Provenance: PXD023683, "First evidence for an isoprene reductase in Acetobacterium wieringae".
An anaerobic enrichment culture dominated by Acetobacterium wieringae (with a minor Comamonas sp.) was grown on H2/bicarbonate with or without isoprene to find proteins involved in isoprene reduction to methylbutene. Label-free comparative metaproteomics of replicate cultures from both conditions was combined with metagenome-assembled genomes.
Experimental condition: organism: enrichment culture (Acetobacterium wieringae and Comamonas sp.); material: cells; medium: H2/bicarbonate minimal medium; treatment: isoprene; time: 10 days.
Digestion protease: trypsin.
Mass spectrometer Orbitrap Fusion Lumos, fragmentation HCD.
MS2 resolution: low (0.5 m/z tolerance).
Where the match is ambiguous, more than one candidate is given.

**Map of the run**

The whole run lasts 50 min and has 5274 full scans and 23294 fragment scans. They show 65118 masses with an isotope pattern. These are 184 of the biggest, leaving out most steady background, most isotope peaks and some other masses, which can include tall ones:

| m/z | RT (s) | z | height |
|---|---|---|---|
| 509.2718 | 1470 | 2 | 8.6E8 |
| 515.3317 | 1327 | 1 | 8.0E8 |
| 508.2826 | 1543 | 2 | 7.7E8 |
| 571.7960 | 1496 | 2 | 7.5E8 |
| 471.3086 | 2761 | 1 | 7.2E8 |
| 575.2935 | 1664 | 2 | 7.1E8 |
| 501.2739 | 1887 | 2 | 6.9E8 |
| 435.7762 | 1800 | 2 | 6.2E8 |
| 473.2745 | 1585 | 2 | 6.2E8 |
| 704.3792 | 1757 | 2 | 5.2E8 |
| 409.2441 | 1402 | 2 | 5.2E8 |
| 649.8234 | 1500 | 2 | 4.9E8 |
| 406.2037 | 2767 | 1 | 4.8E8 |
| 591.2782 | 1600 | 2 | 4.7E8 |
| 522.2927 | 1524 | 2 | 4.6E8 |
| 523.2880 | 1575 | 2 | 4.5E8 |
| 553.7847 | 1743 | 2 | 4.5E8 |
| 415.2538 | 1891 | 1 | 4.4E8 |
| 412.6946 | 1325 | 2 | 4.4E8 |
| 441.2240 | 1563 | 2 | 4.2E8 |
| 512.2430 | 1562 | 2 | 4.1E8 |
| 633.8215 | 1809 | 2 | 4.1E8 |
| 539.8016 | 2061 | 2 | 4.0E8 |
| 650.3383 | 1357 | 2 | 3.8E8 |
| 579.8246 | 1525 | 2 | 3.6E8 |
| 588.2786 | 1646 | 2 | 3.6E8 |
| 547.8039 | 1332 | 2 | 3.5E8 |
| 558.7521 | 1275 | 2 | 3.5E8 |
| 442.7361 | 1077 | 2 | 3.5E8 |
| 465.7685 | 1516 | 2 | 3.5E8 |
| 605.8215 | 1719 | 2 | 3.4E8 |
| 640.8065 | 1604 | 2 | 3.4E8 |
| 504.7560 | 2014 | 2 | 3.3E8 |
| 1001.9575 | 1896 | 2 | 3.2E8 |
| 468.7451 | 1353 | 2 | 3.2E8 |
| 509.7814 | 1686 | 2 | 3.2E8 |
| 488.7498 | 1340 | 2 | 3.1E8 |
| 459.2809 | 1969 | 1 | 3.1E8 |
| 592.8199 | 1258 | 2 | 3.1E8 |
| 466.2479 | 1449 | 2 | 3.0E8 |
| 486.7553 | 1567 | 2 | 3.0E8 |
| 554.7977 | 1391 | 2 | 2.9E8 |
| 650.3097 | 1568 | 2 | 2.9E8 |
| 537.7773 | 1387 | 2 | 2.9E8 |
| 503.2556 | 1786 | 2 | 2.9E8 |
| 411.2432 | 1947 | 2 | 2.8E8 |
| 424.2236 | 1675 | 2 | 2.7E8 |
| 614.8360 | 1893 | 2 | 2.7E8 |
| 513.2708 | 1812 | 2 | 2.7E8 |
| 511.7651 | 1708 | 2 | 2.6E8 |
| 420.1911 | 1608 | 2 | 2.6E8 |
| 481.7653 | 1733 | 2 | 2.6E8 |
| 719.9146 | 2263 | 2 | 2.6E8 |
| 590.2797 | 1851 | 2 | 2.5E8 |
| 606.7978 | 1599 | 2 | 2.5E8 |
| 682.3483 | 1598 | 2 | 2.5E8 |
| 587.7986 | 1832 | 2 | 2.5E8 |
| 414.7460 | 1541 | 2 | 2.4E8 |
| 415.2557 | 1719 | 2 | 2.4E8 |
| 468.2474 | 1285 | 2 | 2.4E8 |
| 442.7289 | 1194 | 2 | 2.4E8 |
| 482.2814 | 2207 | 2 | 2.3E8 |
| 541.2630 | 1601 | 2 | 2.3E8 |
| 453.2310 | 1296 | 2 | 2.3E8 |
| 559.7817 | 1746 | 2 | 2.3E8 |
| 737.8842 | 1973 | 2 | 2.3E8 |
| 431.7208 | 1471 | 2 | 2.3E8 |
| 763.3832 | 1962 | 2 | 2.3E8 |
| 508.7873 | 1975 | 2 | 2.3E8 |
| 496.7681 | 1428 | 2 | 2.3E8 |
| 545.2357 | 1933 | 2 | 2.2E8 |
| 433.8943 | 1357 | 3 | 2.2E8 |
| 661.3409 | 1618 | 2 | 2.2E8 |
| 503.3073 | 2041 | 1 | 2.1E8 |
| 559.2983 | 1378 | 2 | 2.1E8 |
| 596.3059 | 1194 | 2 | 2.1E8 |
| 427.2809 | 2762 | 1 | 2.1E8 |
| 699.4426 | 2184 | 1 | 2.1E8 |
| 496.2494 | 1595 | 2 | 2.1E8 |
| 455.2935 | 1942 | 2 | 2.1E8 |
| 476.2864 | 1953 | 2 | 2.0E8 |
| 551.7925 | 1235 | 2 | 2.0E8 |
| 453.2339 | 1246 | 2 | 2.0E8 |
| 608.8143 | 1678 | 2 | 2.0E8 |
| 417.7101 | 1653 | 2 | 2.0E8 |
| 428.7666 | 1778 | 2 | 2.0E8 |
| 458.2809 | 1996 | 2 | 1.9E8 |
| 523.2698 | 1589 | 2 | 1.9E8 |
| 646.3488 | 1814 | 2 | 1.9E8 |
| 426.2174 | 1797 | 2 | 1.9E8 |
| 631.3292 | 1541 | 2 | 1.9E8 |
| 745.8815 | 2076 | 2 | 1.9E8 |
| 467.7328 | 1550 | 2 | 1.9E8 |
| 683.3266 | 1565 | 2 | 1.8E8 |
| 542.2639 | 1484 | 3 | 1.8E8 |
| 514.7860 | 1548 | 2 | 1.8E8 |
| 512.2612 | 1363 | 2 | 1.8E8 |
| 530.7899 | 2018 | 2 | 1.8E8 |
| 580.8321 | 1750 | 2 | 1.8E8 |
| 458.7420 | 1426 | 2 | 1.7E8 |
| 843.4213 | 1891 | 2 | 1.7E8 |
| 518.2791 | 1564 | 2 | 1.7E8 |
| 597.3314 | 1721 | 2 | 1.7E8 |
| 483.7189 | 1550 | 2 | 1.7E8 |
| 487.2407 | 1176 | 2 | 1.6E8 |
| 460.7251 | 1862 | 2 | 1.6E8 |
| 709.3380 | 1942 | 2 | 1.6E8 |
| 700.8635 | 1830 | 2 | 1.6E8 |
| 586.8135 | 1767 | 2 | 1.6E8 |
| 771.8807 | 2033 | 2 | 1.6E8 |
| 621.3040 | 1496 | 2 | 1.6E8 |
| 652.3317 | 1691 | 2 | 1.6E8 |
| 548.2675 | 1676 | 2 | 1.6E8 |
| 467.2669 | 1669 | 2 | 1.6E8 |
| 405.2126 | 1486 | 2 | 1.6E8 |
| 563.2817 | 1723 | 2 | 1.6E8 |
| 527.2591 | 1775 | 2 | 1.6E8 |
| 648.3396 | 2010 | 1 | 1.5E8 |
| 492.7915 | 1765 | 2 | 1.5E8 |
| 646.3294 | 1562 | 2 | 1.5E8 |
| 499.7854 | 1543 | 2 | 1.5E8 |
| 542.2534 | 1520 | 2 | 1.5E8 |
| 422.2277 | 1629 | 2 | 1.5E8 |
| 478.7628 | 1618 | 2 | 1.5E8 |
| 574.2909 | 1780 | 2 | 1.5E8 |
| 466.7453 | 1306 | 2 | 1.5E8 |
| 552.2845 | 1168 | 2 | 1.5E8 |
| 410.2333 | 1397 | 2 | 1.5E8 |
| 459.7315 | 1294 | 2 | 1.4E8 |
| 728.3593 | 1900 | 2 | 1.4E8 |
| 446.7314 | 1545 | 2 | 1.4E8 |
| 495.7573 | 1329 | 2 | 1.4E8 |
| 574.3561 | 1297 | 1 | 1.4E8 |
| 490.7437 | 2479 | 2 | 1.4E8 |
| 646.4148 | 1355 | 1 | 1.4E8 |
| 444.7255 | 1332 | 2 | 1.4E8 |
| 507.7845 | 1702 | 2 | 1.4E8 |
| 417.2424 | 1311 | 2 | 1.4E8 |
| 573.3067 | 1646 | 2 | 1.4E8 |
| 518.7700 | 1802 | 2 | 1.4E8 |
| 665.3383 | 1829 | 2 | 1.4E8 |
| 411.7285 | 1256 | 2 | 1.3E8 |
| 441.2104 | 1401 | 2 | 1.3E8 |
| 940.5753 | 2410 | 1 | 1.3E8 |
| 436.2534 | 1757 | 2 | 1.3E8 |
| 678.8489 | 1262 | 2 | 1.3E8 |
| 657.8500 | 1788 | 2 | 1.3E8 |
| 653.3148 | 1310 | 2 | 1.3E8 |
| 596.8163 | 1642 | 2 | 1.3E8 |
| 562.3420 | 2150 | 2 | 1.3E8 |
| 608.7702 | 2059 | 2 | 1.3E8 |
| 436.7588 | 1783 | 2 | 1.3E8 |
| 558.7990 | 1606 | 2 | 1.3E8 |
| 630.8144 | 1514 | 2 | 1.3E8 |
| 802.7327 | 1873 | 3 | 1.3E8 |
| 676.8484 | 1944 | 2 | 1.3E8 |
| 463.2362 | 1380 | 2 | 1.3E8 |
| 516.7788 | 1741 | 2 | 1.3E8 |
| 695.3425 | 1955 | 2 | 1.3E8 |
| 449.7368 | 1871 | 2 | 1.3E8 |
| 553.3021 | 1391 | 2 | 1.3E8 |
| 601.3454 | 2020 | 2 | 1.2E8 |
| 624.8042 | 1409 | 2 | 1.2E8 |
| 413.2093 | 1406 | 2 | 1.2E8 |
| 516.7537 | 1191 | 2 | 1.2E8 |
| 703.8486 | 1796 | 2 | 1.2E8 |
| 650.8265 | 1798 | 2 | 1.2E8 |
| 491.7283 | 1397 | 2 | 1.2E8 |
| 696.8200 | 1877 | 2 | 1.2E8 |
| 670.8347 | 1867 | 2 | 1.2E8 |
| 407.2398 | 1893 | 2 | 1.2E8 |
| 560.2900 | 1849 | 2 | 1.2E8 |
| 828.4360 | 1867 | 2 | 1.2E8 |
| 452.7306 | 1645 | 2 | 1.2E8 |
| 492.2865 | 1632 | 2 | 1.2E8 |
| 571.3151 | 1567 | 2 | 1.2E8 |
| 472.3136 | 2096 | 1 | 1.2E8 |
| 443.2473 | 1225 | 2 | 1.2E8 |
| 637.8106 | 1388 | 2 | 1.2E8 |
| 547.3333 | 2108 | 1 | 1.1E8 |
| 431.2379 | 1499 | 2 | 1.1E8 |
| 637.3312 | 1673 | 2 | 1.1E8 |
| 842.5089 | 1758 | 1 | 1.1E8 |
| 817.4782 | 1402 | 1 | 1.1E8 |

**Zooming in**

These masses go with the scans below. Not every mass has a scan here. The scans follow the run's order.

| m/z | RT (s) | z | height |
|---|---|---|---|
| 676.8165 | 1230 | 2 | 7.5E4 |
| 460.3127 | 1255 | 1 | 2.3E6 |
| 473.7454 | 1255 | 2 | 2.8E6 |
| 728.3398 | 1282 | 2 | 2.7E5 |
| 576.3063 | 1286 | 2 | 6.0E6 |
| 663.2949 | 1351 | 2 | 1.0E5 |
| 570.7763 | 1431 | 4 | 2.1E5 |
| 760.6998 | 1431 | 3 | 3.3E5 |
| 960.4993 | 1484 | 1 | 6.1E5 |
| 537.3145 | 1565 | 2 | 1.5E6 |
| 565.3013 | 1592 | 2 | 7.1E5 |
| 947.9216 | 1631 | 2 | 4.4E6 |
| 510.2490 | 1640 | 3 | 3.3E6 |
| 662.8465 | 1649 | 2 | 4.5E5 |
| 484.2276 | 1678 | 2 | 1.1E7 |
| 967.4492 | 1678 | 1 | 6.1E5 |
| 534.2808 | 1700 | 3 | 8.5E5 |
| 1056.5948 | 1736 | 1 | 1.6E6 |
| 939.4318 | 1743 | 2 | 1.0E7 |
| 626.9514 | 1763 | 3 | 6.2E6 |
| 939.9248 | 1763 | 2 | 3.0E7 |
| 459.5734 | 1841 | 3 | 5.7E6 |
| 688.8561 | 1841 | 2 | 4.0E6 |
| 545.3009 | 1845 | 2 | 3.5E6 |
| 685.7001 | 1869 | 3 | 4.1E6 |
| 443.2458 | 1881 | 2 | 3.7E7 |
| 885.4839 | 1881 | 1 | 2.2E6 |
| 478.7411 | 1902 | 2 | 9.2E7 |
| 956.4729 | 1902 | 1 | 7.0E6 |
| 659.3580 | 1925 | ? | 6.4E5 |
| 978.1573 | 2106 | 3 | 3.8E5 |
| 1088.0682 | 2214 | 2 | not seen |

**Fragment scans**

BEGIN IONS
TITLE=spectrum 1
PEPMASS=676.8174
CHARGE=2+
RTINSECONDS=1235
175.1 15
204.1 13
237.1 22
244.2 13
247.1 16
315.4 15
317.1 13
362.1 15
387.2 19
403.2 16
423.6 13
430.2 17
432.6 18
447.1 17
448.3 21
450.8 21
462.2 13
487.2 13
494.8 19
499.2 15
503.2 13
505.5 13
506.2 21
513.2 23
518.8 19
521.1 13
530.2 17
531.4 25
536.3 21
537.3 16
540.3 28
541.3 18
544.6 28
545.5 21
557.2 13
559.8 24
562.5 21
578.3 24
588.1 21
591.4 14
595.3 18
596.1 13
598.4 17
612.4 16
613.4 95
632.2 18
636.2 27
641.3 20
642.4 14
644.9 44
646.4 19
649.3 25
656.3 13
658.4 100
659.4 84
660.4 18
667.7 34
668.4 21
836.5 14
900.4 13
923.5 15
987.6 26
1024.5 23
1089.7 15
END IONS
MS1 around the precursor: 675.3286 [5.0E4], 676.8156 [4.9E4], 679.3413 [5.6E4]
Peak annotations:
m/z 204.1: y_2 +GK
m/z 403.2: y_4 +QA
m/z 540.3: y_5 +H
m/z 900.4: y_8 +NM[+15.9949]V
m/z 450.8: y_8++
m/z 987.6: y_9 +S
m/z 247.1: b_2-H2O
m/z 237.1: a_2
m/z 667.7: prec-H2O++
Rank 1: YTTSNM[+15.9949]VHQAGK (near certain)

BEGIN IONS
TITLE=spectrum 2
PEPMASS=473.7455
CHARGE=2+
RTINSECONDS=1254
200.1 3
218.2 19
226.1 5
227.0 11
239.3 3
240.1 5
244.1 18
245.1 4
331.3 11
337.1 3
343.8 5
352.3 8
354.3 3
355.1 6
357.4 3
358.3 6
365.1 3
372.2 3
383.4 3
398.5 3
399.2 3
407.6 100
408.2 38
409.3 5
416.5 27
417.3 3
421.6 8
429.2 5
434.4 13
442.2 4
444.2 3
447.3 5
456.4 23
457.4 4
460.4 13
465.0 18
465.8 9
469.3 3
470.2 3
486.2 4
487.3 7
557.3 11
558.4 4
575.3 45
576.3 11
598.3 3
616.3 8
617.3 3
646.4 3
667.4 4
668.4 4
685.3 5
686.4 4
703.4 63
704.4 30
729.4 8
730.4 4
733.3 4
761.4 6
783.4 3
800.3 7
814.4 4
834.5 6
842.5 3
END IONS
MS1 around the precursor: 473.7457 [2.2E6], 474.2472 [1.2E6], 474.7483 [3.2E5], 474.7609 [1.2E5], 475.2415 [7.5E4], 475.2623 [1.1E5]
Peak annotations:
m/z 218.2: y_2 +AK
m/z 331.3: y_3 +L
m/z 460.4: y_4 +E
m/z 575.3: y_5 +D
m/z 703.4: y_6 +K
m/z 352.3: y_6++
m/z 416.5: y_7++ +Q
m/z 244.1: b_2 +DQ
m/z 372.2: b_3 +K
m/z 487.3: b_4 +D
m/z 616.3: b_5 +E
m/z 729.4: b_6 +L
m/z 557.3: y_5-H2O
m/z 407.6: y_7-H2O++
m/z 226.1: b_2-H2O
m/z 227.0: b_2-NH3
m/z 354.3: b_3-H2O
m/z 355.1: b_3-NH3
m/z 469.3: b_4-H2O
m/z 598.3: b_5-H2O
m/z 783.4: b_7-NH3
m/z 465.0: prec-H2O++
m/z 576.3: y_5 13C
m/z 617.3: b_5 13C
m/z 704.4: y_6 13C
m/z 730.4: b_6 13C
Rank 1: DQKDELAK (near certain)

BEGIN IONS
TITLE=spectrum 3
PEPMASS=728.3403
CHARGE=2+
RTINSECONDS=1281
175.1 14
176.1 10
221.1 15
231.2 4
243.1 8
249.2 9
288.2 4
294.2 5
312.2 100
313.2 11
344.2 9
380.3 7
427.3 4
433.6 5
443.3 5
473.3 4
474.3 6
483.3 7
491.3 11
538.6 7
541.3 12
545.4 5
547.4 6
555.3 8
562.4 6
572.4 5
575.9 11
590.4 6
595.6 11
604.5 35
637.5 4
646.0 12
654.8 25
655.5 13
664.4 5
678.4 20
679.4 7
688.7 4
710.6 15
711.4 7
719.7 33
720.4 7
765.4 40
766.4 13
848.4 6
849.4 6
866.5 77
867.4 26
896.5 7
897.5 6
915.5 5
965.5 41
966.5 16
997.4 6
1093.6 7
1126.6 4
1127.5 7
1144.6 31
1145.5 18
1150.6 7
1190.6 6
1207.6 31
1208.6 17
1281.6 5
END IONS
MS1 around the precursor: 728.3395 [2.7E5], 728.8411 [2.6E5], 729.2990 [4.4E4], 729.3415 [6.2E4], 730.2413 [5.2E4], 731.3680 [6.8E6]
Peak annotations:
m/z 175.1: y_1 +R
m/z 312.2: y_2 +H
m/z 427.3: y_3 +D
m/z 541.3: y_4 +N
m/z 678.4: y_5 +H
m/z 765.4: y_6 +S
m/z 866.5: y_7 +T
m/z 965.5: y_8 +V
m/z 483.3: y_8++
m/z 1093.6: y_9 +Q
m/z 547.4: y_9++
m/z 1150.6: y_10 +G
m/z 575.9: y_10++
m/z 1207.6: y_11 +G
m/z 604.5: y_11++
m/z 654.8: y_12++ +T
m/z 249.2: b_2 +FT
m/z 491.3: b_5 +GGQ
m/z 590.4: b_6 +V
m/z 915.5: b_9 +TSH
m/z 1144.6: b_11 +ND
m/z 1281.6: b_12 +H
m/z 294.2: y_2-H2O
m/z 848.4: y_7-H2O
m/z 849.4: y_7-NH3
m/z 1190.6: y_11-NH3
m/z 646.0: y_12-H2O++
m/z 231.2: b_2-H2O
m/z 288.2: b_3-H2O
m/z 473.3: b_5-H2O
m/z 572.4: b_6-H2O
m/z 1126.6: b_11-H2O
m/z 1127.5: b_11-NH3
m/z 221.1: a_2
m/z 562.4: a_6
m/z 719.7: prec-H2O++
m/z 679.4: y_5 13C
m/z 766.4: y_6 13C
m/z 867.4: y_7 13C
m/z 966.5: y_8 13C
m/z 1145.5: b_11 13C
m/z 1208.6: y_11 13C
Rank 1: FTGGQVTSHNDHR (near certain)

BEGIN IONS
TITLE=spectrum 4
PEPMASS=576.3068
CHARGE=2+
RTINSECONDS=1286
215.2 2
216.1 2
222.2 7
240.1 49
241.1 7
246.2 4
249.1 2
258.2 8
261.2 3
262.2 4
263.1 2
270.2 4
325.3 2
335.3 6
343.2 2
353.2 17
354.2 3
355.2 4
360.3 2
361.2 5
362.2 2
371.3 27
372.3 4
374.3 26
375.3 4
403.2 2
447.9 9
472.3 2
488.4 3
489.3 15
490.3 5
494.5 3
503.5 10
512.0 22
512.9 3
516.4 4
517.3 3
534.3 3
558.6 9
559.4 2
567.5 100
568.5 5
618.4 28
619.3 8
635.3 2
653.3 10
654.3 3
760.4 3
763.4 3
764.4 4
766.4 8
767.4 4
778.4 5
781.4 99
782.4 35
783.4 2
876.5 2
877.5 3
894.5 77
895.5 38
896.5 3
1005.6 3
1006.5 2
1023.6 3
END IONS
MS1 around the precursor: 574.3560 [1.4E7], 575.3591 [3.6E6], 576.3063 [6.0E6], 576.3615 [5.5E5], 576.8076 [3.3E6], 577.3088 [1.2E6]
Peak annotations:
m/z 374.3: y_3 +ARK
m/z 489.3: y_4 +D
m/z 618.4: y_5 +E
m/z 781.4: y_6 +Y
m/z 894.5: y_7 +I
m/z 447.9: y_7++
m/z 512.0: y_8++ +K
m/z 258.2: b_2 +EK
m/z 371.3: b_3 +I
m/z 534.3: b_4 +Y
m/z 778.4: b_6 +ED
m/z 472.3: y_4-NH3
m/z 763.4: y_6-H2O
m/z 764.4: y_6-NH3
m/z 876.5: y_7-H2O
m/z 877.5: y_7-NH3
m/z 240.1: b_2-H2O
m/z 353.2: b_3-H2O
m/z 516.4: b_4-H2O
m/z 760.4: b_6-H2O
m/z 343.2: a_3
m/z 567.5: prec-H2O++
m/z 372.3: b_3 13C
m/z 375.3: y_3 13C
m/z 490.3: y_4 13C
m/z 619.3: y_5 13C
m/z 782.4: y_6 13C
m/z 895.5: y_7 13C
Rank 1: EKIYEDARK (near certain)

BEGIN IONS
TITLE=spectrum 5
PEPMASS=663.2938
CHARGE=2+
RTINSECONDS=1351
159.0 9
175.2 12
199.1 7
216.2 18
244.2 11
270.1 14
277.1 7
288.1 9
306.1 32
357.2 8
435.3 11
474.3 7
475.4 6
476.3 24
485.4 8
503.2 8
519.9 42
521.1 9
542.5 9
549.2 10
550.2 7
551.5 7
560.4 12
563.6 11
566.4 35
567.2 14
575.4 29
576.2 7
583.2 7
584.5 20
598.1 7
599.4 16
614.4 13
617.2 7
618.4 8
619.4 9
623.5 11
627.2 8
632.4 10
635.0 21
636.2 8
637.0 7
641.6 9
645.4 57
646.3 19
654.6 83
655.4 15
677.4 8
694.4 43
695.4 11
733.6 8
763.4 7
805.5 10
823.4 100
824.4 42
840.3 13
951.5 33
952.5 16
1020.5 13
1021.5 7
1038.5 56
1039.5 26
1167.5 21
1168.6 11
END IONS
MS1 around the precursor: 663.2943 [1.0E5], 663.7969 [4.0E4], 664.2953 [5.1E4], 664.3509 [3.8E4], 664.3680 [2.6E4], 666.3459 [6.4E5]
Peak annotations:
m/z 175.2: y_1 +R
m/z 306.1: y_2 +M
m/z 435.3: y_3 +E
m/z 566.4: y_4 +M
m/z 694.4: y_5 +Q
m/z 823.4: y_6 +E
m/z 951.5: y_7 +K
m/z 476.3: y_7++
m/z 1038.5: y_8 +S
m/z 519.9: y_8++
m/z 1167.5: y_9 +E
m/z 584.5: y_9++
m/z 635.0: y_10++ +T
m/z 288.1: b_3 +GTE
m/z 503.2: b_5 +SK
m/z 632.4: b_6 +E
m/z 549.2: y_4-NH3
m/z 575.4: y_9-H2O++
m/z 270.1: b_3-H2O
m/z 357.2: b_4-H2O
m/z 614.4: b_6-H2O
m/z 1020.5: b_9 or y_8-H2O
m/z 654.6: prec-H2O++
m/z 567.2: y_4 13C
m/z 695.4: y_5 13C
m/z 824.4: y_6 13C
m/z 952.5: y_7 13C
m/z 1039.5: y_8 13C
m/z 1168.6: y_9 13C
Rank 1: GTESKEQMEMR (near certain)

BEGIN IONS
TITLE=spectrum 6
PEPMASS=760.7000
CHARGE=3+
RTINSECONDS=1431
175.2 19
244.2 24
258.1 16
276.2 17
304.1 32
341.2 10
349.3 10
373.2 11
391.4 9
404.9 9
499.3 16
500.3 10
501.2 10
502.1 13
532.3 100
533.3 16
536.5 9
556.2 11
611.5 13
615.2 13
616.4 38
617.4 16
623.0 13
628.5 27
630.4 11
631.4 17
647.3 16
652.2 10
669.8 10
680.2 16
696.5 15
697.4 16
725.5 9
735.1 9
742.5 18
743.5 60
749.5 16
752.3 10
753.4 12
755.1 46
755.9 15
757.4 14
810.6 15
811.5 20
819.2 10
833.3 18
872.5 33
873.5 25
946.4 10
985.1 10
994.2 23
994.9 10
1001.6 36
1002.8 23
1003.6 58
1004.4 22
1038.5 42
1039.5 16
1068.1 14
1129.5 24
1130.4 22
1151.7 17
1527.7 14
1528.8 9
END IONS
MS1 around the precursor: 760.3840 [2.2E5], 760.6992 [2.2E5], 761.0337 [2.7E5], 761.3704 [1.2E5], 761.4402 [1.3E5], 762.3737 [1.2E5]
Peak annotations:
m/z 276.2: y_2 +EK
m/z 391.4: y_3 +D
m/z 616.4: y_5 +PK
m/z 753.4: y_6 +H
m/z 1038.5: y_9 +GNN
m/z 1151.7: y_10 +L
m/z 499.3: b_5
m/z 628.5: b_6 +E
m/z 757.4: b_7 +E
m/z 872.5: b_8 +D
m/z 1001.6: b_9 +E
m/z 1129.5: b_10 +Q
m/z 1527.7: b_14
m/z 833.3: b_15++ +H
m/z 994.2: b_18-H2O++
m/z 755.1: prec-H2O+++
m/z 617.4: y_5 13C
m/z 1002.8: b_9 13C
m/z 1039.5: y_9 13C
m/z 1130.4: b_10 13C
m/z 1528.8: b_14 13C
Rank 1: RGTALEEDEQLGNNHPKDEK (near certain)

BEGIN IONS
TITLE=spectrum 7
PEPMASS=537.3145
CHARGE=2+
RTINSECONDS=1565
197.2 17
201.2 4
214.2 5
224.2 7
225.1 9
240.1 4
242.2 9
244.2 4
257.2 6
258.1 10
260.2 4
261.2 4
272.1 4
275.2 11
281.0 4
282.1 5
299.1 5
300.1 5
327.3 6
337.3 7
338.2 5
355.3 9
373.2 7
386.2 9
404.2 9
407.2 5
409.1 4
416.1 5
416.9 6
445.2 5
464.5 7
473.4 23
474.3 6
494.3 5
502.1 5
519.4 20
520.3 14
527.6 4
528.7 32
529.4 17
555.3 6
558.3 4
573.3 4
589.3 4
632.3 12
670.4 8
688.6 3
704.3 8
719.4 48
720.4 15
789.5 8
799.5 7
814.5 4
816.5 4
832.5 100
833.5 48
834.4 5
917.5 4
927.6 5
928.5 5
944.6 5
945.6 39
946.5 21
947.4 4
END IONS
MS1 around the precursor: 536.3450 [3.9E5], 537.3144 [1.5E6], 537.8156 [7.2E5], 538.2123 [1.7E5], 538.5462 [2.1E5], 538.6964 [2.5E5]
Peak annotations:
m/z 275.2: y_2 +QK
m/z 404.2: y_3 +E
m/z 519.4: y_4 +D
m/z 260.2: y_4++
m/z 632.3: y_5 +I
m/z 719.4: y_6 +S
m/z 832.5: y_7 +I
m/z 945.6: y_8 +I
m/z 473.4: y_8++
m/z 242.2: b_2 +KI
m/z 355.3: b_3 +I
m/z 555.3: b_5 +SI
m/z 670.4: b_6 +D
m/z 799.5: b_7 +E
m/z 257.2: y_2-H2O
m/z 258.1: y_2-NH3
m/z 386.2: y_3-H2O
m/z 814.5: y_7-H2O
m/z 928.5: y_8-NH3
m/z 224.2: b_2-H2O
m/z 225.1: b_2-NH3
m/z 337.3: b_3-H2O
m/z 214.2: a_2
m/z 327.3: a_3
m/z 528.7: prec-H2O++
m/z 720.4: y_6 13C
m/z 833.5: y_7 13C
m/z 946.5: y_8 13C
Rank 1: KIISIDEQK (near certain)

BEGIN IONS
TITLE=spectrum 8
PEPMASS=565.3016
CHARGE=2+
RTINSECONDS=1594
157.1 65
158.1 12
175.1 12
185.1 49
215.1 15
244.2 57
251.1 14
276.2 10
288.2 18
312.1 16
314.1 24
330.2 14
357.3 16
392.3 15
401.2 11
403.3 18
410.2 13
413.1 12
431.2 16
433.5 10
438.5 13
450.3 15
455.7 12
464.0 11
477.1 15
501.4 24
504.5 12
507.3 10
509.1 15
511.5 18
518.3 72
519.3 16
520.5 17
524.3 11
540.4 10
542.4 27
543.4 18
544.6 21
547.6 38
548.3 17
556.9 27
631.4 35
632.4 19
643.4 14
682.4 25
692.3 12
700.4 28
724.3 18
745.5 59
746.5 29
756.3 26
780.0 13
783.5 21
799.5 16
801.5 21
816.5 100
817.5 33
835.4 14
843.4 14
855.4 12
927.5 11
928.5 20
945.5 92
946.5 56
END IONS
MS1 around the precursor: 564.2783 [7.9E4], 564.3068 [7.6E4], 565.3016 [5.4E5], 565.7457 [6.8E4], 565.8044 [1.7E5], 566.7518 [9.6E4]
Peak annotations:
m/z 175.1: y_1 +R
m/z 276.2: y_2 +T
m/z 518.3: y_4 +NQ
m/z 631.4: y_5 +L
m/z 745.5: y_6 +N
m/z 816.5: y_7 +A
m/z 945.5: y_8 +E
m/z 185.1: b_2 +AL
m/z 314.1: b_3 +E
m/z 357.3: a_4
m/z 157.1: a_2 or y_1-H2O
m/z 927.5: a_9 or y_8-H2O
m/z 519.3: y_4 13C
m/z 632.4: y_5 13C
m/z 746.5: y_6 13C
m/z 817.5: y_7 13C
m/z 946.5: y_8 13C
Rank 1: ALEANLNQTR (near certain)

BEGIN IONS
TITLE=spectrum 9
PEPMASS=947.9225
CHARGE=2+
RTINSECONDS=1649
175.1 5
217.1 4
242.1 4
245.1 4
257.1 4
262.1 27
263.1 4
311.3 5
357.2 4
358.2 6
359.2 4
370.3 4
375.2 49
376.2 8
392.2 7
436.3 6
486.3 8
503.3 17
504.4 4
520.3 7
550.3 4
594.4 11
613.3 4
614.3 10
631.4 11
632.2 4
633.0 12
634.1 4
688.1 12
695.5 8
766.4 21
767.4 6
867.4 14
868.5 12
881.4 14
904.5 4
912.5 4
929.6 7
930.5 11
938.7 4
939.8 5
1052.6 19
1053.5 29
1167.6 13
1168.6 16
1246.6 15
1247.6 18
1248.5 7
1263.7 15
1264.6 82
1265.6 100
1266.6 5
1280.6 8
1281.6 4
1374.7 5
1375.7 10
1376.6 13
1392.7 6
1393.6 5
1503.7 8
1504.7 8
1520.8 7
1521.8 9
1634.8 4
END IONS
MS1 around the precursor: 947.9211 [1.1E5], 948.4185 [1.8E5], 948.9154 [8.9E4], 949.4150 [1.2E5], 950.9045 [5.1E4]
Peak annotations:
m/z 175.1: y_1 +R
m/z 436.3: y_3 +FN
m/z 594.4: y_5 +GT
m/z 695.5: y_6 +T
m/z 766.4: y_7 +A
m/z 881.4: y_8 +D
m/z 1052.6: y_10 +GN
m/z 1167.6: y_11 +N[+0.9840]
m/z 1264.6: y_12 +P
m/z 633.0: y_12++
m/z 1392.7: y_13 +Q
m/z 1520.8: y_14 +Q
m/z 262.1: b_2 +M[+15.9949]N
m/z 375.2: b_3 +L
m/z 503.3: b_4 +Q
m/z 631.4: b_5 +Q
m/z 520.3: y_4-NH3
m/z 1246.6: y_12-H2O
m/z 1247.6: y_12-NH3
m/z 1374.7: y_13-H2O
m/z 1375.7: y_13-NH3
m/z 688.1: y_13-H2O++
m/z 1503.7: y_14-NH3
m/z 245.1: b_2-NH3
m/z 357.2: b_3-H2O
m/z 358.2: b_3-NH3
m/z 486.3: b_4-NH3
m/z 613.3: b_5-H2O
m/z 614.3: b_5-NH3
m/z 376.2: b_3 13C
m/z 504.4: b_4 13C
m/z 767.4: y_7 13C
m/z 1248.5: y_12-NH3 13C
m/z 1393.6: y_13 13C
m/z 1504.7: y_14-NH3 13C
Rank 1: M[+15.9949]NLQQPN[+0.9840]GNDATGTFNR (likely) / M[+15.9949]NLQQPNGN[+0.9840]DATGTFNR (long shot)
Same sequence; the site is what is uncertain.

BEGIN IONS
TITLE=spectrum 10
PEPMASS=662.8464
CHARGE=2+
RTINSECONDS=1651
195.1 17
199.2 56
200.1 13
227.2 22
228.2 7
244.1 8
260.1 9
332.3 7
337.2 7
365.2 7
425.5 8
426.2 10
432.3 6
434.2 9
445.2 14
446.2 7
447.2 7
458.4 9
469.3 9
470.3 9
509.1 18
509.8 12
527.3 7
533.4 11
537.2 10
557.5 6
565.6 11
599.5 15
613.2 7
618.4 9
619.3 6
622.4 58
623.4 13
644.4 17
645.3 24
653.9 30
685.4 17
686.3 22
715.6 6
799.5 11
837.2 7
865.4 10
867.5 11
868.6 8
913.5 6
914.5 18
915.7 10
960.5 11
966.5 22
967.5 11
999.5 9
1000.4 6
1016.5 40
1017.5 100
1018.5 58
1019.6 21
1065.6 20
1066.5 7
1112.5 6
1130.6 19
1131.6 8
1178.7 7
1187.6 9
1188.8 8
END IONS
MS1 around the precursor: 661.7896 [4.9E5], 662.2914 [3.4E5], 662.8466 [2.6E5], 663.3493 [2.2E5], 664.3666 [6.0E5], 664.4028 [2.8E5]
Peak annotations:
m/z 260.1: y_2 +IK
m/z 458.4: y_4 +VV
m/z 960.5: y_9
m/z 1130.6: y_11 +GI
m/z 1187.6: y_12 +G
m/z 195.1: b_2 +HG
m/z 365.2: b_4 +GI
m/z 537.2: b_6 +GN[+0.9840]
m/z 867.5: b_9 +NSE
m/z 966.5: b_10 +V
m/z 1065.6: b_11 +V
m/z 533.4: b_11++
m/z 1178.7: b_12 +I
m/z 1112.5: y_11-H2O
m/z 337.2: a_4
m/z 653.9: prec-H2O++
m/z 868.6: b_9 13C
m/z 967.5: b_10 13C
m/z 1066.5: b_11 13C
m/z 1131.6: y_11 13C
m/z 1188.8: y_12 13C
Rank 1: HGGIGN[+0.9840]NSEVVIK (likely) / HGGIGNN[+0.9840]SEVVIK (long shot)
Same sequence; the site is what is uncertain.

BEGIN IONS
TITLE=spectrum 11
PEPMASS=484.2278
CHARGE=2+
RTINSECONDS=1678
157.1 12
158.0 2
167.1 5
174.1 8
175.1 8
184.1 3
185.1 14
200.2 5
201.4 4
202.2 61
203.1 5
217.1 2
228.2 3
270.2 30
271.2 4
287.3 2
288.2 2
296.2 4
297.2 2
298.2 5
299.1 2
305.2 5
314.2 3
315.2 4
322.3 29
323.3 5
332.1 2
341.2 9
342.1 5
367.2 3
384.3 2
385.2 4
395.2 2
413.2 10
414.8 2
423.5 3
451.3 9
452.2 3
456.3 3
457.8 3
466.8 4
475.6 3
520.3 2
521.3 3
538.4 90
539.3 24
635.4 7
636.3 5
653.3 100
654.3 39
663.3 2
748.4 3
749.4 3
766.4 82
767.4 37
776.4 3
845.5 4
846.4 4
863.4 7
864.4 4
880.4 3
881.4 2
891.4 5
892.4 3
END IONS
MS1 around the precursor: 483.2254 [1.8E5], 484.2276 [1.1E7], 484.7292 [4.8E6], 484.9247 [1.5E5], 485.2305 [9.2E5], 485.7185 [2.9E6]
Peak annotations:
m/z 175.1: y_1 +R
m/z 322.3: y_2 +F
m/z 451.3: y_3 +E
m/z 538.4: y_4 +S
m/z 653.3: y_5 +D
m/z 766.4: y_6 +L
m/z 880.4: y_7 +N
m/z 202.2: b_2 +SN
m/z 315.2: b_3 +L
m/z 157.1: y_1-H2O
m/z 305.2: y_2-NH3
m/z 520.3: y_4-H2O
m/z 521.3: y_4-NH3
m/z 635.4: y_5-H2O
m/z 748.4: y_6-H2O
m/z 863.4: y_7-NH3
m/z 184.1: b_2-H2O
m/z 185.1: b_2-NH3
m/z 298.2: b_3-NH3
m/z 413.2: b_4-NH3
m/z 776.4: b_7-NH3
m/z 174.1: a_2
m/z 287.3: a_3
m/z 452.2: y_3 13C
m/z 539.3: y_4 13C
m/z 654.3: y_5 13C
m/z 767.4: y_6 13C
m/z 864.4: y_7-NH3 13C
m/z 881.4: y_7 13C
Rank 1: SNLDSEFR (near certain)

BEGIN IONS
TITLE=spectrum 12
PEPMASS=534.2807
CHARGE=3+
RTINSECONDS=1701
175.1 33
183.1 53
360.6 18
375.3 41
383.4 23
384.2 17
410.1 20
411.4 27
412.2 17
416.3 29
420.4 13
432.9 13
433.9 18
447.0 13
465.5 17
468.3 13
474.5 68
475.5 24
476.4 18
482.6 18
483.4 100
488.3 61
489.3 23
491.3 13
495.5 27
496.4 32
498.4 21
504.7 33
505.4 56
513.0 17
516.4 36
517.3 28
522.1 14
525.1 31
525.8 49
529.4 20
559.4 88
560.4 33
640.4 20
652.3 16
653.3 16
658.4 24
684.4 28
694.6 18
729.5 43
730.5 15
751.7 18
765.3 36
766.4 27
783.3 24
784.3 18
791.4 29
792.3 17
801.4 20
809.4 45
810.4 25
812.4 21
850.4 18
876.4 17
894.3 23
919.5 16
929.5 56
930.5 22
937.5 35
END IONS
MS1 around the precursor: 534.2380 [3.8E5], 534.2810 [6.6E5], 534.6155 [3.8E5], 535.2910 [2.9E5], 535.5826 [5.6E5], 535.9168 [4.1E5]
Peak annotations:
m/z 175.1: y_1 +R
m/z 375.3: y_3 +AE
m/z 488.3: y_4 +I
m/z 559.4: y_5 +A
m/z 729.5: y_7 +GL
m/z 694.6: y_14++
m/z 751.7: y_15++ +N
m/z 801.4: b_8
m/z 929.5: b_10 +AG
m/z 465.5: b_10++
m/z 522.1: b_11++ +L
m/z 513.0: b_11-H2O++
m/z 640.4: b_14-H2O++
m/z 489.3: y_4 13C
m/z 560.4: y_5 13C
m/z 730.5: y_7 13C
m/z 930.5: b_10 13C
Rank 1: VNSAKDDAAGLAIAER (near certain)

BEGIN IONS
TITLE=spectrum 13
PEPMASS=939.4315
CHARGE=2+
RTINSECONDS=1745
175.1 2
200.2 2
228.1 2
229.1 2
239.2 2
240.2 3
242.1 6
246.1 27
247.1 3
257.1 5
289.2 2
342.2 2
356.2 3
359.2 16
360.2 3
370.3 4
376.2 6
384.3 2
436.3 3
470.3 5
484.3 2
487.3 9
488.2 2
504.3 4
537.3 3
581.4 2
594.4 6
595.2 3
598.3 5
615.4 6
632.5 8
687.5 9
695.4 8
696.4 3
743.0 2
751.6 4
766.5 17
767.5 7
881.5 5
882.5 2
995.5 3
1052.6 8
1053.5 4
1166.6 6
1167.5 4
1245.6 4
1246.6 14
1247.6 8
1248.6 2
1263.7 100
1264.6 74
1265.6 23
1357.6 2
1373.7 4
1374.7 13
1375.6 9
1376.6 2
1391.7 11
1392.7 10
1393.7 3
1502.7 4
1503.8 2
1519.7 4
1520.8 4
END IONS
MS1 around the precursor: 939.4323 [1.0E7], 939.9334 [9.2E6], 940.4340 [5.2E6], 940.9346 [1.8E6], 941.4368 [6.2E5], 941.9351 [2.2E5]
Peak annotations:
m/z 175.1: y_1 +R
m/z 289.2: y_2 +N
m/z 436.3: y_3 +F
m/z 537.3: y_4 +T
m/z 594.4: y_5 +G
m/z 766.5: y_7 +AT
m/z 881.5: y_8 +D
m/z 995.5: y_9 +N
m/z 1052.6: y_10 +G
m/z 1263.7: y_12 +PN
m/z 632.5: y_12++
m/z 1391.7: y_13 +Q
m/z 1519.7: y_14 +Q
m/z 246.1: b_2 +MN
m/z 359.2: b_3 +L
m/z 487.3: b_4 +Q
m/z 615.4: b_5 +Q
m/z 1245.6: y_12-H2O
m/z 1246.6: y_12-NH3
m/z 1373.7: y_13-H2O
m/z 1374.7: y_13-NH3
m/z 687.5: y_13-H2O++
m/z 1502.7: y_14-NH3
m/z 228.1: b_2-H2O
m/z 229.1: b_2-NH3
m/z 342.2: b_3-NH3
m/z 470.3: b_4-NH3
m/z 598.3: b_5-NH3
m/z 360.2: b_3 13C
m/z 488.2: b_4 13C
m/z 595.2: y_5 13C
m/z 767.5: y_7 13C
m/z 882.5: y_8 13C
m/z 1053.5: y_10 13C
m/z 1247.6: y_12-NH3 13C
m/z 1264.6: y_12 13C
m/z 1375.6: y_13-NH3 13C
m/z 1392.7: y_13 13C
m/z 1503.8: y_14-NH3 13C
m/z 1520.8: y_14 13C
Rank 1: MNLQQPNGNDATGTFNR (near certain)

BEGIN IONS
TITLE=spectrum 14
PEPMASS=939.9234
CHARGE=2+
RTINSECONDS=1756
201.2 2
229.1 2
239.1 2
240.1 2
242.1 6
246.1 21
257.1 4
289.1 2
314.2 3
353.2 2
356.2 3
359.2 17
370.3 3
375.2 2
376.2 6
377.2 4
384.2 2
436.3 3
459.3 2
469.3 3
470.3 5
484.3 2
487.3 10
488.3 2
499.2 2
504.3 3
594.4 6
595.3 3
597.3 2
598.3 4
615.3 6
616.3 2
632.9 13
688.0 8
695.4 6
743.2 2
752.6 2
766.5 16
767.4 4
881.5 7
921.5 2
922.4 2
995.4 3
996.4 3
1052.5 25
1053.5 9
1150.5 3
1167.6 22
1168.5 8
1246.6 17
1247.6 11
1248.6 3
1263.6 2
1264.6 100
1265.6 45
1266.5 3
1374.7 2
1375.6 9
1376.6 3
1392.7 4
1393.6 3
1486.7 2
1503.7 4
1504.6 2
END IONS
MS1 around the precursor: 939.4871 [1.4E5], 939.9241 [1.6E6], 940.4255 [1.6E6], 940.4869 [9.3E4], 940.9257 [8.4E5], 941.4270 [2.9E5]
Compared with scan 13, the neutral mass is about 0.98 Da heavier. Shared peaks include that scan's y_2, y_3, y_5, y_7, y_8, y_9, y_10 and y_12++.
Peak annotations:
m/z 289.1: y_2 +NR
m/z 436.3: y_3 +F
m/z 594.4: y_5 +GT
m/z 766.5: y_7 +AT
m/z 881.5: y_8 +D
m/z 995.4: y_9 +N
m/z 1052.5: y_10 +G
m/z 1167.6: y_11 +N[+0.9840]
m/z 1264.6: y_12 +P
m/z 632.9: y_12++
m/z 1392.7: y_13 +Q
m/z 246.1: b_2 +MN
m/z 359.2: b_3 +L
m/z 487.3: b_4 +Q
m/z 615.3: b_5 +Q
m/z 1150.5: y_11-NH3
m/z 1246.6: y_12-H2O
m/z 1374.7: y_13-H2O
m/z 1375.6: y_13-NH3
m/z 688.0: y_13-H2O++
m/z 1503.7: y_14-NH3
m/z 229.1: b_2-NH3
m/z 469.3: b_4-H2O
m/z 470.3: b_4-NH3
m/z 597.3: b_5-H2O
m/z 598.3: b_5-NH3
m/z 459.3: a_4
m/z 488.3: b_4 13C
m/z 595.3: y_5 13C
m/z 616.3: b_5 13C
m/z 767.4: y_7 13C
m/z 1053.5: y_10 13C
m/z 1168.5: y_11 13C
m/z 1265.6: y_12 13C
m/z 1376.6: y_13-NH3 13C
m/z 1393.6: y_13 13C
m/z 1504.6: y_14-NH3 13C
Rank 1: MNLQQPN[+0.9840]GNDATGTFNR (very likely) / MNLQQPNGN[+0.9840]DATGTFNR (long shot)
Same sequence; the site is what is uncertain.

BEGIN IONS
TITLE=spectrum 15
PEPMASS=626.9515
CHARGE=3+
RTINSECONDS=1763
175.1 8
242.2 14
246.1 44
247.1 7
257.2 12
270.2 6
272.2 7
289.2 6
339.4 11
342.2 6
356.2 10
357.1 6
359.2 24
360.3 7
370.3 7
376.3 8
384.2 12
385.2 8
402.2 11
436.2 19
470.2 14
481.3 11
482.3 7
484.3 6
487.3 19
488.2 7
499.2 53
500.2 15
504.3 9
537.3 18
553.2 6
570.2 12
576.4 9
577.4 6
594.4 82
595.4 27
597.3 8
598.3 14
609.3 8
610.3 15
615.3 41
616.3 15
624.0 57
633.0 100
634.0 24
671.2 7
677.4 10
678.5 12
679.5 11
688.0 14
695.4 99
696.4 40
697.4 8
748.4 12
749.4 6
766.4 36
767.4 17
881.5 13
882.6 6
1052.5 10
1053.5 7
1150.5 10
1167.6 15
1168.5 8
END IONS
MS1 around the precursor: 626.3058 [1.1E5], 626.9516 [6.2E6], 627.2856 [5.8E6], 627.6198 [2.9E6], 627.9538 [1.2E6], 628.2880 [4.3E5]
The same neutral mass as scan 14, in a different charge state and at about the same time. Shared peaks include scan 14's y_2, y_3, y_5, y_7, y_8, y_10, y_11 and y_12++.
Peak annotations:
m/z 175.1: y_1 +R
m/z 289.2: y_2 +N
m/z 436.2: y_3 +F
m/z 537.3: y_4 +T
m/z 594.4: y_5 +G
m/z 695.4: y_6 +T
m/z 766.4: y_7 +A
m/z 881.5: y_8 +D
m/z 1052.5: y_10 +GN
m/z 1167.6: y_11 +N[+0.9840]
m/z 633.0: y_12++ +P
m/z 246.1: b_2 +MN
m/z 359.2: b_3 +L
m/z 487.3: b_4 +Q
m/z 615.3: b_5 +Q
m/z 499.2: b_9++
m/z 272.2: y_2-NH3
m/z 677.4: y_6-H2O
m/z 748.4: y_7-H2O
m/z 1150.5: y_11-NH3
m/z 624.0: y_12-H2O++
m/z 688.0: y_13-H2O++
m/z 342.2: b_3-NH3
m/z 470.2: b_4-NH3
m/z 597.3: b_5-H2O
m/z 598.3: b_5-NH3
m/z 360.3: b_3 13C
m/z 488.2: b_4 13C
m/z 595.4: y_5 13C
m/z 616.3: b_5 13C
m/z 696.4: y_6 13C
m/z 767.4: y_7 13C
m/z 882.6: y_8 13C
m/z 1053.5: y_10 13C
m/z 1168.5: y_11 13C
Rank 1: MNLQQPN[+0.9840]GNDATGTFNR (very likely) / MNLQQPNGN[+0.9840]DATGTFNR (long shot)
Same sequence; the site is what is uncertain.

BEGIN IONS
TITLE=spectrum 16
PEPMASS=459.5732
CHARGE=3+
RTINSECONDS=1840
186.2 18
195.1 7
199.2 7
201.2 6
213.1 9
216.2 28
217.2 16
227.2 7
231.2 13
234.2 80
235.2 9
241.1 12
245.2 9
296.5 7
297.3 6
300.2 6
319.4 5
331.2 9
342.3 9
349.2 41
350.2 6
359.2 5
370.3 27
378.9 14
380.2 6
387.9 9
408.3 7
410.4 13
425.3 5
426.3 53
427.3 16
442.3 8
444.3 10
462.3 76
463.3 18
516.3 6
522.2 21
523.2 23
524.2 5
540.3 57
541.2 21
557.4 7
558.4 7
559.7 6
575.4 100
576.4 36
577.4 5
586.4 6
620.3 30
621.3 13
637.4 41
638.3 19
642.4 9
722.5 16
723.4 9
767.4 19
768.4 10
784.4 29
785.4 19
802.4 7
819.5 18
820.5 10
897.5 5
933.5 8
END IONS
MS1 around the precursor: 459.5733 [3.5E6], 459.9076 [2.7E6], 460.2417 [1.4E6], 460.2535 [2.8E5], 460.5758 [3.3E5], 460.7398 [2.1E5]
Peak annotations:
m/z 234.2: y_2 +SK
m/z 349.2: y_3 +D
m/z 462.3: y_4 +L
m/z 575.4: y_5 +I
m/z 722.5: y_6 +F
m/z 819.5: y_7 +P
m/z 410.4: y_7++
m/z 933.5: y_8 +N
m/z 444.3: b_4
m/z 802.4: b_7 +NPF
m/z 216.2: y_2-H2O
m/z 331.2: y_3-H2O
m/z 557.4: y_5-H2O
m/z 241.1: b_2-H2O
m/z 426.3: b_4-H2O
m/z 540.3: b_5-H2O
m/z 637.4: b_6-H2O
m/z 319.4: b_6-H2O++
m/z 784.4: b_7-H2O
m/z 897.5: b_8-H2O
m/z 231.2: a_2
m/z 350.2: y_3 13C
m/z 463.3: y_4 13C
m/z 576.4: y_5 13C
m/z 638.3: b_6-H2O 13C
m/z 723.4: y_6 13C
m/z 785.4: b_7-H2O 13C
m/z 820.5: y_7 13C
Rank 1: EEGKNPFILDSK (near certain)

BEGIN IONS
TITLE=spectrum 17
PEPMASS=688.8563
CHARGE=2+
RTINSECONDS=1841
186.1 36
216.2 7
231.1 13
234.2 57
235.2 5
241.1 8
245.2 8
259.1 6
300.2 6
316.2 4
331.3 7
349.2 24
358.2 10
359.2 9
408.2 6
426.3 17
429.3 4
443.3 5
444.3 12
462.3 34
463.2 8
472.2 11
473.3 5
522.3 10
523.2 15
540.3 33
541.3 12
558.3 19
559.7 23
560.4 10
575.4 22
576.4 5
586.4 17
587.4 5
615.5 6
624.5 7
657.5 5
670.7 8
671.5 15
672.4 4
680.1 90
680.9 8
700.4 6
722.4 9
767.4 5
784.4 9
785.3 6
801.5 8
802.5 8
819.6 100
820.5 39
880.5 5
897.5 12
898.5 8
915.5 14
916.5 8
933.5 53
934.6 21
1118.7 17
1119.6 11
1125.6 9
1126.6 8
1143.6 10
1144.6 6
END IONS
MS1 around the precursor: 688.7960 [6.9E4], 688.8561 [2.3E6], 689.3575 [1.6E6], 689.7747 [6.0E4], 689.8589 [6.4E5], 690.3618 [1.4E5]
The same neutral mass as scan 16, in a different charge state and at about the same time. Shared peaks include that scan's b_4, y_2, y_3, y_4, y_5, y_6, y_7 and y_8.
Peak annotations:
m/z 234.2: y_2 +SK
m/z 349.2: y_3 +D
m/z 462.3: y_4 +L
m/z 575.4: y_5 +I
m/z 722.4: y_6 +F
m/z 819.6: y_7 +P
m/z 933.5: y_8 +N
m/z 1118.7: y_10 +GK
m/z 624.5: y_11++ +E
m/z 259.1: b_2 +EE
m/z 316.2: b_3 +G
m/z 444.3: b_4 +K
m/z 558.3: b_5 +N
m/z 915.5: b_8 +PFI
m/z 1143.6: b_10 +LD
m/z 216.2: y_2-H2O
m/z 331.3: y_3-H2O
m/z 801.5: y_7-H2O
m/z 241.1: b_2-H2O
m/z 426.3: b_4-H2O
m/z 540.3: b_5-H2O
m/z 784.4: b_7-H2O
m/z 897.5: b_8-H2O
m/z 1125.6: b_10-H2O
m/z 231.1: a_2
m/z 802.5: b_7 or y_7-NH3
m/z 680.1: prec-H2O++
m/z 463.2: y_4 13C
m/z 576.4: y_5 13C
m/z 820.5: y_7 13C
m/z 934.6: y_8 13C
m/z 1119.6: y_10 13C
m/z 1144.6: b_10 13C
Rank 1: EEGKNPFILDSK (near certain)

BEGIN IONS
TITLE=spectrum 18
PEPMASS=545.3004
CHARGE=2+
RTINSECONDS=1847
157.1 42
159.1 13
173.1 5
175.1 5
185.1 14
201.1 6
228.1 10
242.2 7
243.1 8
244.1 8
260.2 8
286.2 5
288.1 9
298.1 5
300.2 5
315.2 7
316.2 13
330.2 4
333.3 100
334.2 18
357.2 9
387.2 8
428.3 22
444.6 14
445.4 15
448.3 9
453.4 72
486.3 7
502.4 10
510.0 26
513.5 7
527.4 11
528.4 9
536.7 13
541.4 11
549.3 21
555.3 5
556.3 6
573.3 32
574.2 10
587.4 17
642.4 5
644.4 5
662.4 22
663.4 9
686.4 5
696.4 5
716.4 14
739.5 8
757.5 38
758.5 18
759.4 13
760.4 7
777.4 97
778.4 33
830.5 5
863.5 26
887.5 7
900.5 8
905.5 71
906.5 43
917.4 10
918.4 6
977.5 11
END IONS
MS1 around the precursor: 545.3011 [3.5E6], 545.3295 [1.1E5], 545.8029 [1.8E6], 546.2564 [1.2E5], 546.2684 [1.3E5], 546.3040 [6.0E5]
Peak annotations:
m/z 333.3: y_2 +WK
m/z 448.3: y_3 +D
m/z 549.3: y_4 +T
m/z 662.4: y_5 +I
m/z 777.4: y_6 +D
m/z 905.5: y_7 +K
m/z 453.4: y_7++
m/z 510.0: y_8++ +L
m/z 185.1: b_2 +AL
m/z 428.3: b_4 +KD
m/z 541.4: b_5 +I
m/z 642.4: b_6 +T
m/z 757.5: b_7 +D
m/z 315.2: y_2-H2O
m/z 316.2: y_2-NH3
m/z 644.4: y_5-H2O
m/z 887.5: y_7-H2O
m/z 739.5: b_7-H2O
m/z 157.1: a_2
m/z 536.7: prec-H2O++
m/z 159.1: imm. W
m/z 663.4: y_5 13C
m/z 758.5: b_7 13C
m/z 778.4: y_6 13C
m/z 906.5: y_7 13C
Rank 1: ALKDITDWK (near certain)

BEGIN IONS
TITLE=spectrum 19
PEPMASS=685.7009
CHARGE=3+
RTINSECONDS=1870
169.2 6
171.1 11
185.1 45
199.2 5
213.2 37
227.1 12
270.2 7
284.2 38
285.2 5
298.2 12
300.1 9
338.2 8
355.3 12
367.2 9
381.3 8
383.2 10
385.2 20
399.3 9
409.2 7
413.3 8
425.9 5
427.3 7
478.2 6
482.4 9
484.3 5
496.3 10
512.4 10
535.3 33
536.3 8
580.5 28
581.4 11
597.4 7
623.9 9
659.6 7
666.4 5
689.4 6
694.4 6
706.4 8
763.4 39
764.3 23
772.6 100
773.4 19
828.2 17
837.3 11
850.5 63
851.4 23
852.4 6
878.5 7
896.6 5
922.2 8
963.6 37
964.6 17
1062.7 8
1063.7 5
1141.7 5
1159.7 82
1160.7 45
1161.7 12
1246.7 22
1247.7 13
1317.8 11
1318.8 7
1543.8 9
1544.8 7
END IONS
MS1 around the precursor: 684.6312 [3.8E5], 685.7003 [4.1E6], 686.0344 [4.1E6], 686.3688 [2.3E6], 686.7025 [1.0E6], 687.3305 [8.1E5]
Peak annotations:
m/z 381.3: y_3 +PHK
m/z 535.3: y_5 +PG
m/z 706.4: y_7 +GN
m/z 763.4: y_8 +G
m/z 850.5: y_9 +S
m/z 425.9: y_9++
m/z 963.6: y_10 +L
m/z 482.4: y_10++
m/z 1062.7: y_11 +V
m/z 1159.7: y_12 +P
m/z 580.5: y_12++
m/z 1246.7: y_13 +S
m/z 623.9: y_13++
m/z 1317.8: y_14 +A
m/z 659.6: y_14++
m/z 1543.8: y_16 +PE
m/z 772.6: y_16++
m/z 837.3: y_17++ +E
m/z 922.2: y_19++ +AV
m/z 213.2: b_2 +IV
m/z 383.2: b_4 +AV
m/z 512.4: b_5 +E
m/z 896.6: b_9
m/z 689.4: y_7-NH3
m/z 1141.7: y_12-H2O
m/z 828.2: y_17-H2O++
m/z 878.5: b_9-H2O
m/z 666.4: b_14-H2O++
m/z 185.1: a_2
m/z 484.3: a_5
m/z 284.2: y_2 or b_3
m/z 355.3: a_4 or y_11+++
m/z 536.3: y_5 13C
m/z 764.3: y_8 13C
m/z 851.4: y_9 13C
m/z 964.6: y_10 13C
m/z 1063.7: y_11 13C
m/z 1160.7: y_12 13C
m/z 1247.7: y_13 13C
m/z 1318.8: y_14 13C
m/z 1544.8: y_16 13C
Rank 1: IVAVEPEASPVLSGGNPGPHK (near certain)

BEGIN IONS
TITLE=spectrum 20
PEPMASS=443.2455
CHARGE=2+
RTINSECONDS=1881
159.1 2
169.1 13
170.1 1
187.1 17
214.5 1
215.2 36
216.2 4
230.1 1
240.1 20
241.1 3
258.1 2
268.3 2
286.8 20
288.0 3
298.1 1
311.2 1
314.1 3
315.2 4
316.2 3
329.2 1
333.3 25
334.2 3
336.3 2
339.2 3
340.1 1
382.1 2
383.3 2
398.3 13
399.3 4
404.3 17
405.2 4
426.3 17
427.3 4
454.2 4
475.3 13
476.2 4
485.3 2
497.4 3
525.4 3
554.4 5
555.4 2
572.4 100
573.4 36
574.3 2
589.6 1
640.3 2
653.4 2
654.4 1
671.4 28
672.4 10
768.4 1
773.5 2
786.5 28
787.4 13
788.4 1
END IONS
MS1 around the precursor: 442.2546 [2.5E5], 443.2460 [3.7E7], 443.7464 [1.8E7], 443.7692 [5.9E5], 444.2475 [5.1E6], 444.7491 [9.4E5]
Peak annotations:
m/z 333.3: y_2 +WK
m/z 404.3: y_3 +A
m/z 475.3: y_4 +A
m/z 572.4: y_5 +P
m/z 286.8: y_5++
m/z 671.4: y_6 +V
m/z 786.5: y_7 +D
m/z 215.2: b_2 +VD
m/z 314.1: b_3 +V
m/z 315.2: y_2-H2O
m/z 554.4: y_5-H2O
m/z 653.4: y_6-H2O
m/z 187.1: a_2
m/z 525.4: a_6
m/z 405.2: y_3 13C
m/z 476.2: y_4 13C
m/z 573.4: y_5 13C
m/z 672.4: y_6 13C
m/z 787.4: y_7 13C
Rank 1: VDVPAAWK (near certain)

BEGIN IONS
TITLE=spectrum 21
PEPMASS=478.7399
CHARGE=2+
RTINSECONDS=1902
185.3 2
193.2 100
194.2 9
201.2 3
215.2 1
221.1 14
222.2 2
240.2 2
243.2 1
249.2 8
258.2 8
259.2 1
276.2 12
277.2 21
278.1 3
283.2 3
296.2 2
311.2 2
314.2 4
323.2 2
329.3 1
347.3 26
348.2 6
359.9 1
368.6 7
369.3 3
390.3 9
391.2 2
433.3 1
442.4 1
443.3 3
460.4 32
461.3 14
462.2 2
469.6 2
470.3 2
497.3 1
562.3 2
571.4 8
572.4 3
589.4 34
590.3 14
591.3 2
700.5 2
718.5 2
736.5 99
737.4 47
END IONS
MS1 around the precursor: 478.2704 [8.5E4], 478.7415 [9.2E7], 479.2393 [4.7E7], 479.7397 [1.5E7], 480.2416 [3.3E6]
Peak annotations:
m/z 276.2: y_2 +EK
m/z 347.3: y_3 +A
m/z 460.4: y_4 +I
m/z 589.4: y_5 +E
m/z 736.5: y_6 +F
m/z 221.1: b_2 +GY
m/z 258.2: y_2-H2O
m/z 443.3: y_4-NH3
m/z 571.4: y_5-H2O
m/z 718.5: y_6-H2O
m/z 193.2: a_2
m/z 461.3: y_4 13C
m/z 590.3: y_5 13C
m/z 737.4: y_6 13C
Rank 1: GYFEIAEK (near certain)

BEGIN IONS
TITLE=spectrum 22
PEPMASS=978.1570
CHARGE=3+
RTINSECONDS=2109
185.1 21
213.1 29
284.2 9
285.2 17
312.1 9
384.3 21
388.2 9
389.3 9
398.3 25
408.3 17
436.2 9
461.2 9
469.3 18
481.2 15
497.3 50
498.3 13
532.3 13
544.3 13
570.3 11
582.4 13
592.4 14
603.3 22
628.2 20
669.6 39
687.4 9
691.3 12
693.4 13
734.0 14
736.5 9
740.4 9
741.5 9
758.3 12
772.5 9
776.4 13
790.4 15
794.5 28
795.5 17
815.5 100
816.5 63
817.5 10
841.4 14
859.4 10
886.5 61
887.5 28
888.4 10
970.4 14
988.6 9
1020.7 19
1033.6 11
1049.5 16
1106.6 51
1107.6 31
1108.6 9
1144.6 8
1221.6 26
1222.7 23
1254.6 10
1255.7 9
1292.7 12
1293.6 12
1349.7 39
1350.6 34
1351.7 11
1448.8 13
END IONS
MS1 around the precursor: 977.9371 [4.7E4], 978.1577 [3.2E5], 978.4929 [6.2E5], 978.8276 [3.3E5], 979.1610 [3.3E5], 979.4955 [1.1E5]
Peak annotations:
m/z 388.2: y_4
m/z 532.3: y_6 +GS
m/z 603.3: y_7 +A
m/z 815.5: y_9 +PD
m/z 886.5: y_10 +A
m/z 1049.5: y_11 +Y
m/z 1106.6: y_12 +G
m/z 1221.6: y_13 +D
m/z 1292.7: y_14 +A
m/z 1349.7: y_15 +G
m/z 1448.8: y_16 +V
m/z 213.1: b_2 +VI
m/z 497.3: b_6
m/z 693.4: b_8 +PV
m/z 794.5: b_9 +T
m/z 1020.7: b_11 +PE
m/z 734.0: b_15-H2O++
m/z 284.2: a_3
m/z 398.3: a_5
m/z 469.3: a_6
m/z 185.1: a_2 or b_4++
m/z 408.3: b_5-H2O or y_9++
m/z 498.3: b_6 13C
m/z 795.5: b_9 13C
m/z 816.5: y_9 13C
m/z 887.5: y_10 13C
m/z 1107.6: y_12 13C
m/z 1222.7: y_13 13C
m/z 1293.6: y_14 13C
m/z 1350.6: y_15 13C
Rank 1: VIVGGAPVTPEYATEVGADGYAPDAGSAAVK (near certain)

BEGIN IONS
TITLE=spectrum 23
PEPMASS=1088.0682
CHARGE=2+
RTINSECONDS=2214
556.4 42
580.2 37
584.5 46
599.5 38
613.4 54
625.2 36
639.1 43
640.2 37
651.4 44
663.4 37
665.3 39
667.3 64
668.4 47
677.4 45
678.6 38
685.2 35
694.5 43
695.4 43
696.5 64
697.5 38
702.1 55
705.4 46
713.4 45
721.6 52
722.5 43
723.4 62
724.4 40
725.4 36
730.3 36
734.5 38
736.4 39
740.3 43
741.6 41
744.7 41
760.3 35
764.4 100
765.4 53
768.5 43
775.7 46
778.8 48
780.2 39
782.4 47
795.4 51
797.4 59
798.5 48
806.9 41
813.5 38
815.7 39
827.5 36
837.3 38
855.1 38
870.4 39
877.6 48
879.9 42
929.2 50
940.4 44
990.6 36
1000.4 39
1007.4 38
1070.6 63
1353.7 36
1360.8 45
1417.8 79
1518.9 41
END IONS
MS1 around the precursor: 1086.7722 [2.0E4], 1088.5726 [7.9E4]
Peak annotations:
m/z 677.4: y_7
m/z 764.4: y_8 +S
m/z 877.6: y_9 +I
m/z 990.6: y_10 +I
m/z 1360.8: y_14
m/z 1417.8: y_15 +G
m/z 1518.9: y_16 +T
m/z 797.4: b_8-H2O
m/z 765.4: y_8 13C
Rank 1: IAQQSETGPATTIISGLGVGM[+15.9949]K (likely)

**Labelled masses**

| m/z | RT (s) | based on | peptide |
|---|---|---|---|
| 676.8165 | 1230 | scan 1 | YTTSNM[+15.9949]VHQAGK |
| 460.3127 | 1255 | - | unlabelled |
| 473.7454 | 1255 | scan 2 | DQKDELAK |
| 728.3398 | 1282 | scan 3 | FTGGQVTSHNDHR |
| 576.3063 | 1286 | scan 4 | EKIYEDARK |
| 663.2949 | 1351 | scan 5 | GTESKEQMEMR |
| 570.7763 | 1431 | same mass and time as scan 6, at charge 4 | RGTALEEDEQLGNNHPKDEK |
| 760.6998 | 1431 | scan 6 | RGTALEEDEQLGNNHPKDEK |
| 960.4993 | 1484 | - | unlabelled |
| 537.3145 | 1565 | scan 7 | KIISIDEQK |
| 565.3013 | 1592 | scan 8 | ALEANLNQTR |
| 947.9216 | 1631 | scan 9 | M[+15.9949]NLQQPN[+0.9840]GNDATGTFNR (site uncertain) |
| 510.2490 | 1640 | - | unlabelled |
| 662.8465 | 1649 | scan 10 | HGGIGN[+0.9840]NSEVVIK (site uncertain) |
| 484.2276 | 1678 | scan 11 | SNLDSEFR |
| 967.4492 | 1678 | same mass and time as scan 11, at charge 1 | SNLDSEFR |
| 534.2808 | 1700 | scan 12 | VNSAKDDAAGLAIAER |
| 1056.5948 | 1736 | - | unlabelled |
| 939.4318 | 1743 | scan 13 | MNLQQPNGNDATGTFNR |
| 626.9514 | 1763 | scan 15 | MNLQQPN[+0.9840]GNDATGTFNR (site uncertain) |
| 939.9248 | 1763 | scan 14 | MNLQQPN[+0.9840]GNDATGTFNR (site uncertain) |
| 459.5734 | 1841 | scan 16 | EEGKNPFILDSK |
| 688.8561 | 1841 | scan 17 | EEGKNPFILDSK |
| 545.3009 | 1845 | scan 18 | ALKDITDWK |
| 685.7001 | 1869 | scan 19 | IVAVEPEASPVLSGGNPGPHK |
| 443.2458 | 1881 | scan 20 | VDVPAAWK |
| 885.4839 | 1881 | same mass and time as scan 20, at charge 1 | VDVPAAWK |
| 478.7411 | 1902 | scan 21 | GYFEIAEK |
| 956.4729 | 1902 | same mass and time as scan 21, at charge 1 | GYFEIAEK |
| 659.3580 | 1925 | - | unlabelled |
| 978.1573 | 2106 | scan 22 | VIVGGAPVTPEYATEVGADGYAPDAGSAAVK |
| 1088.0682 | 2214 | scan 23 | IAQQSETGPATTIISGLGVGM[+15.9949]K (uncertain) |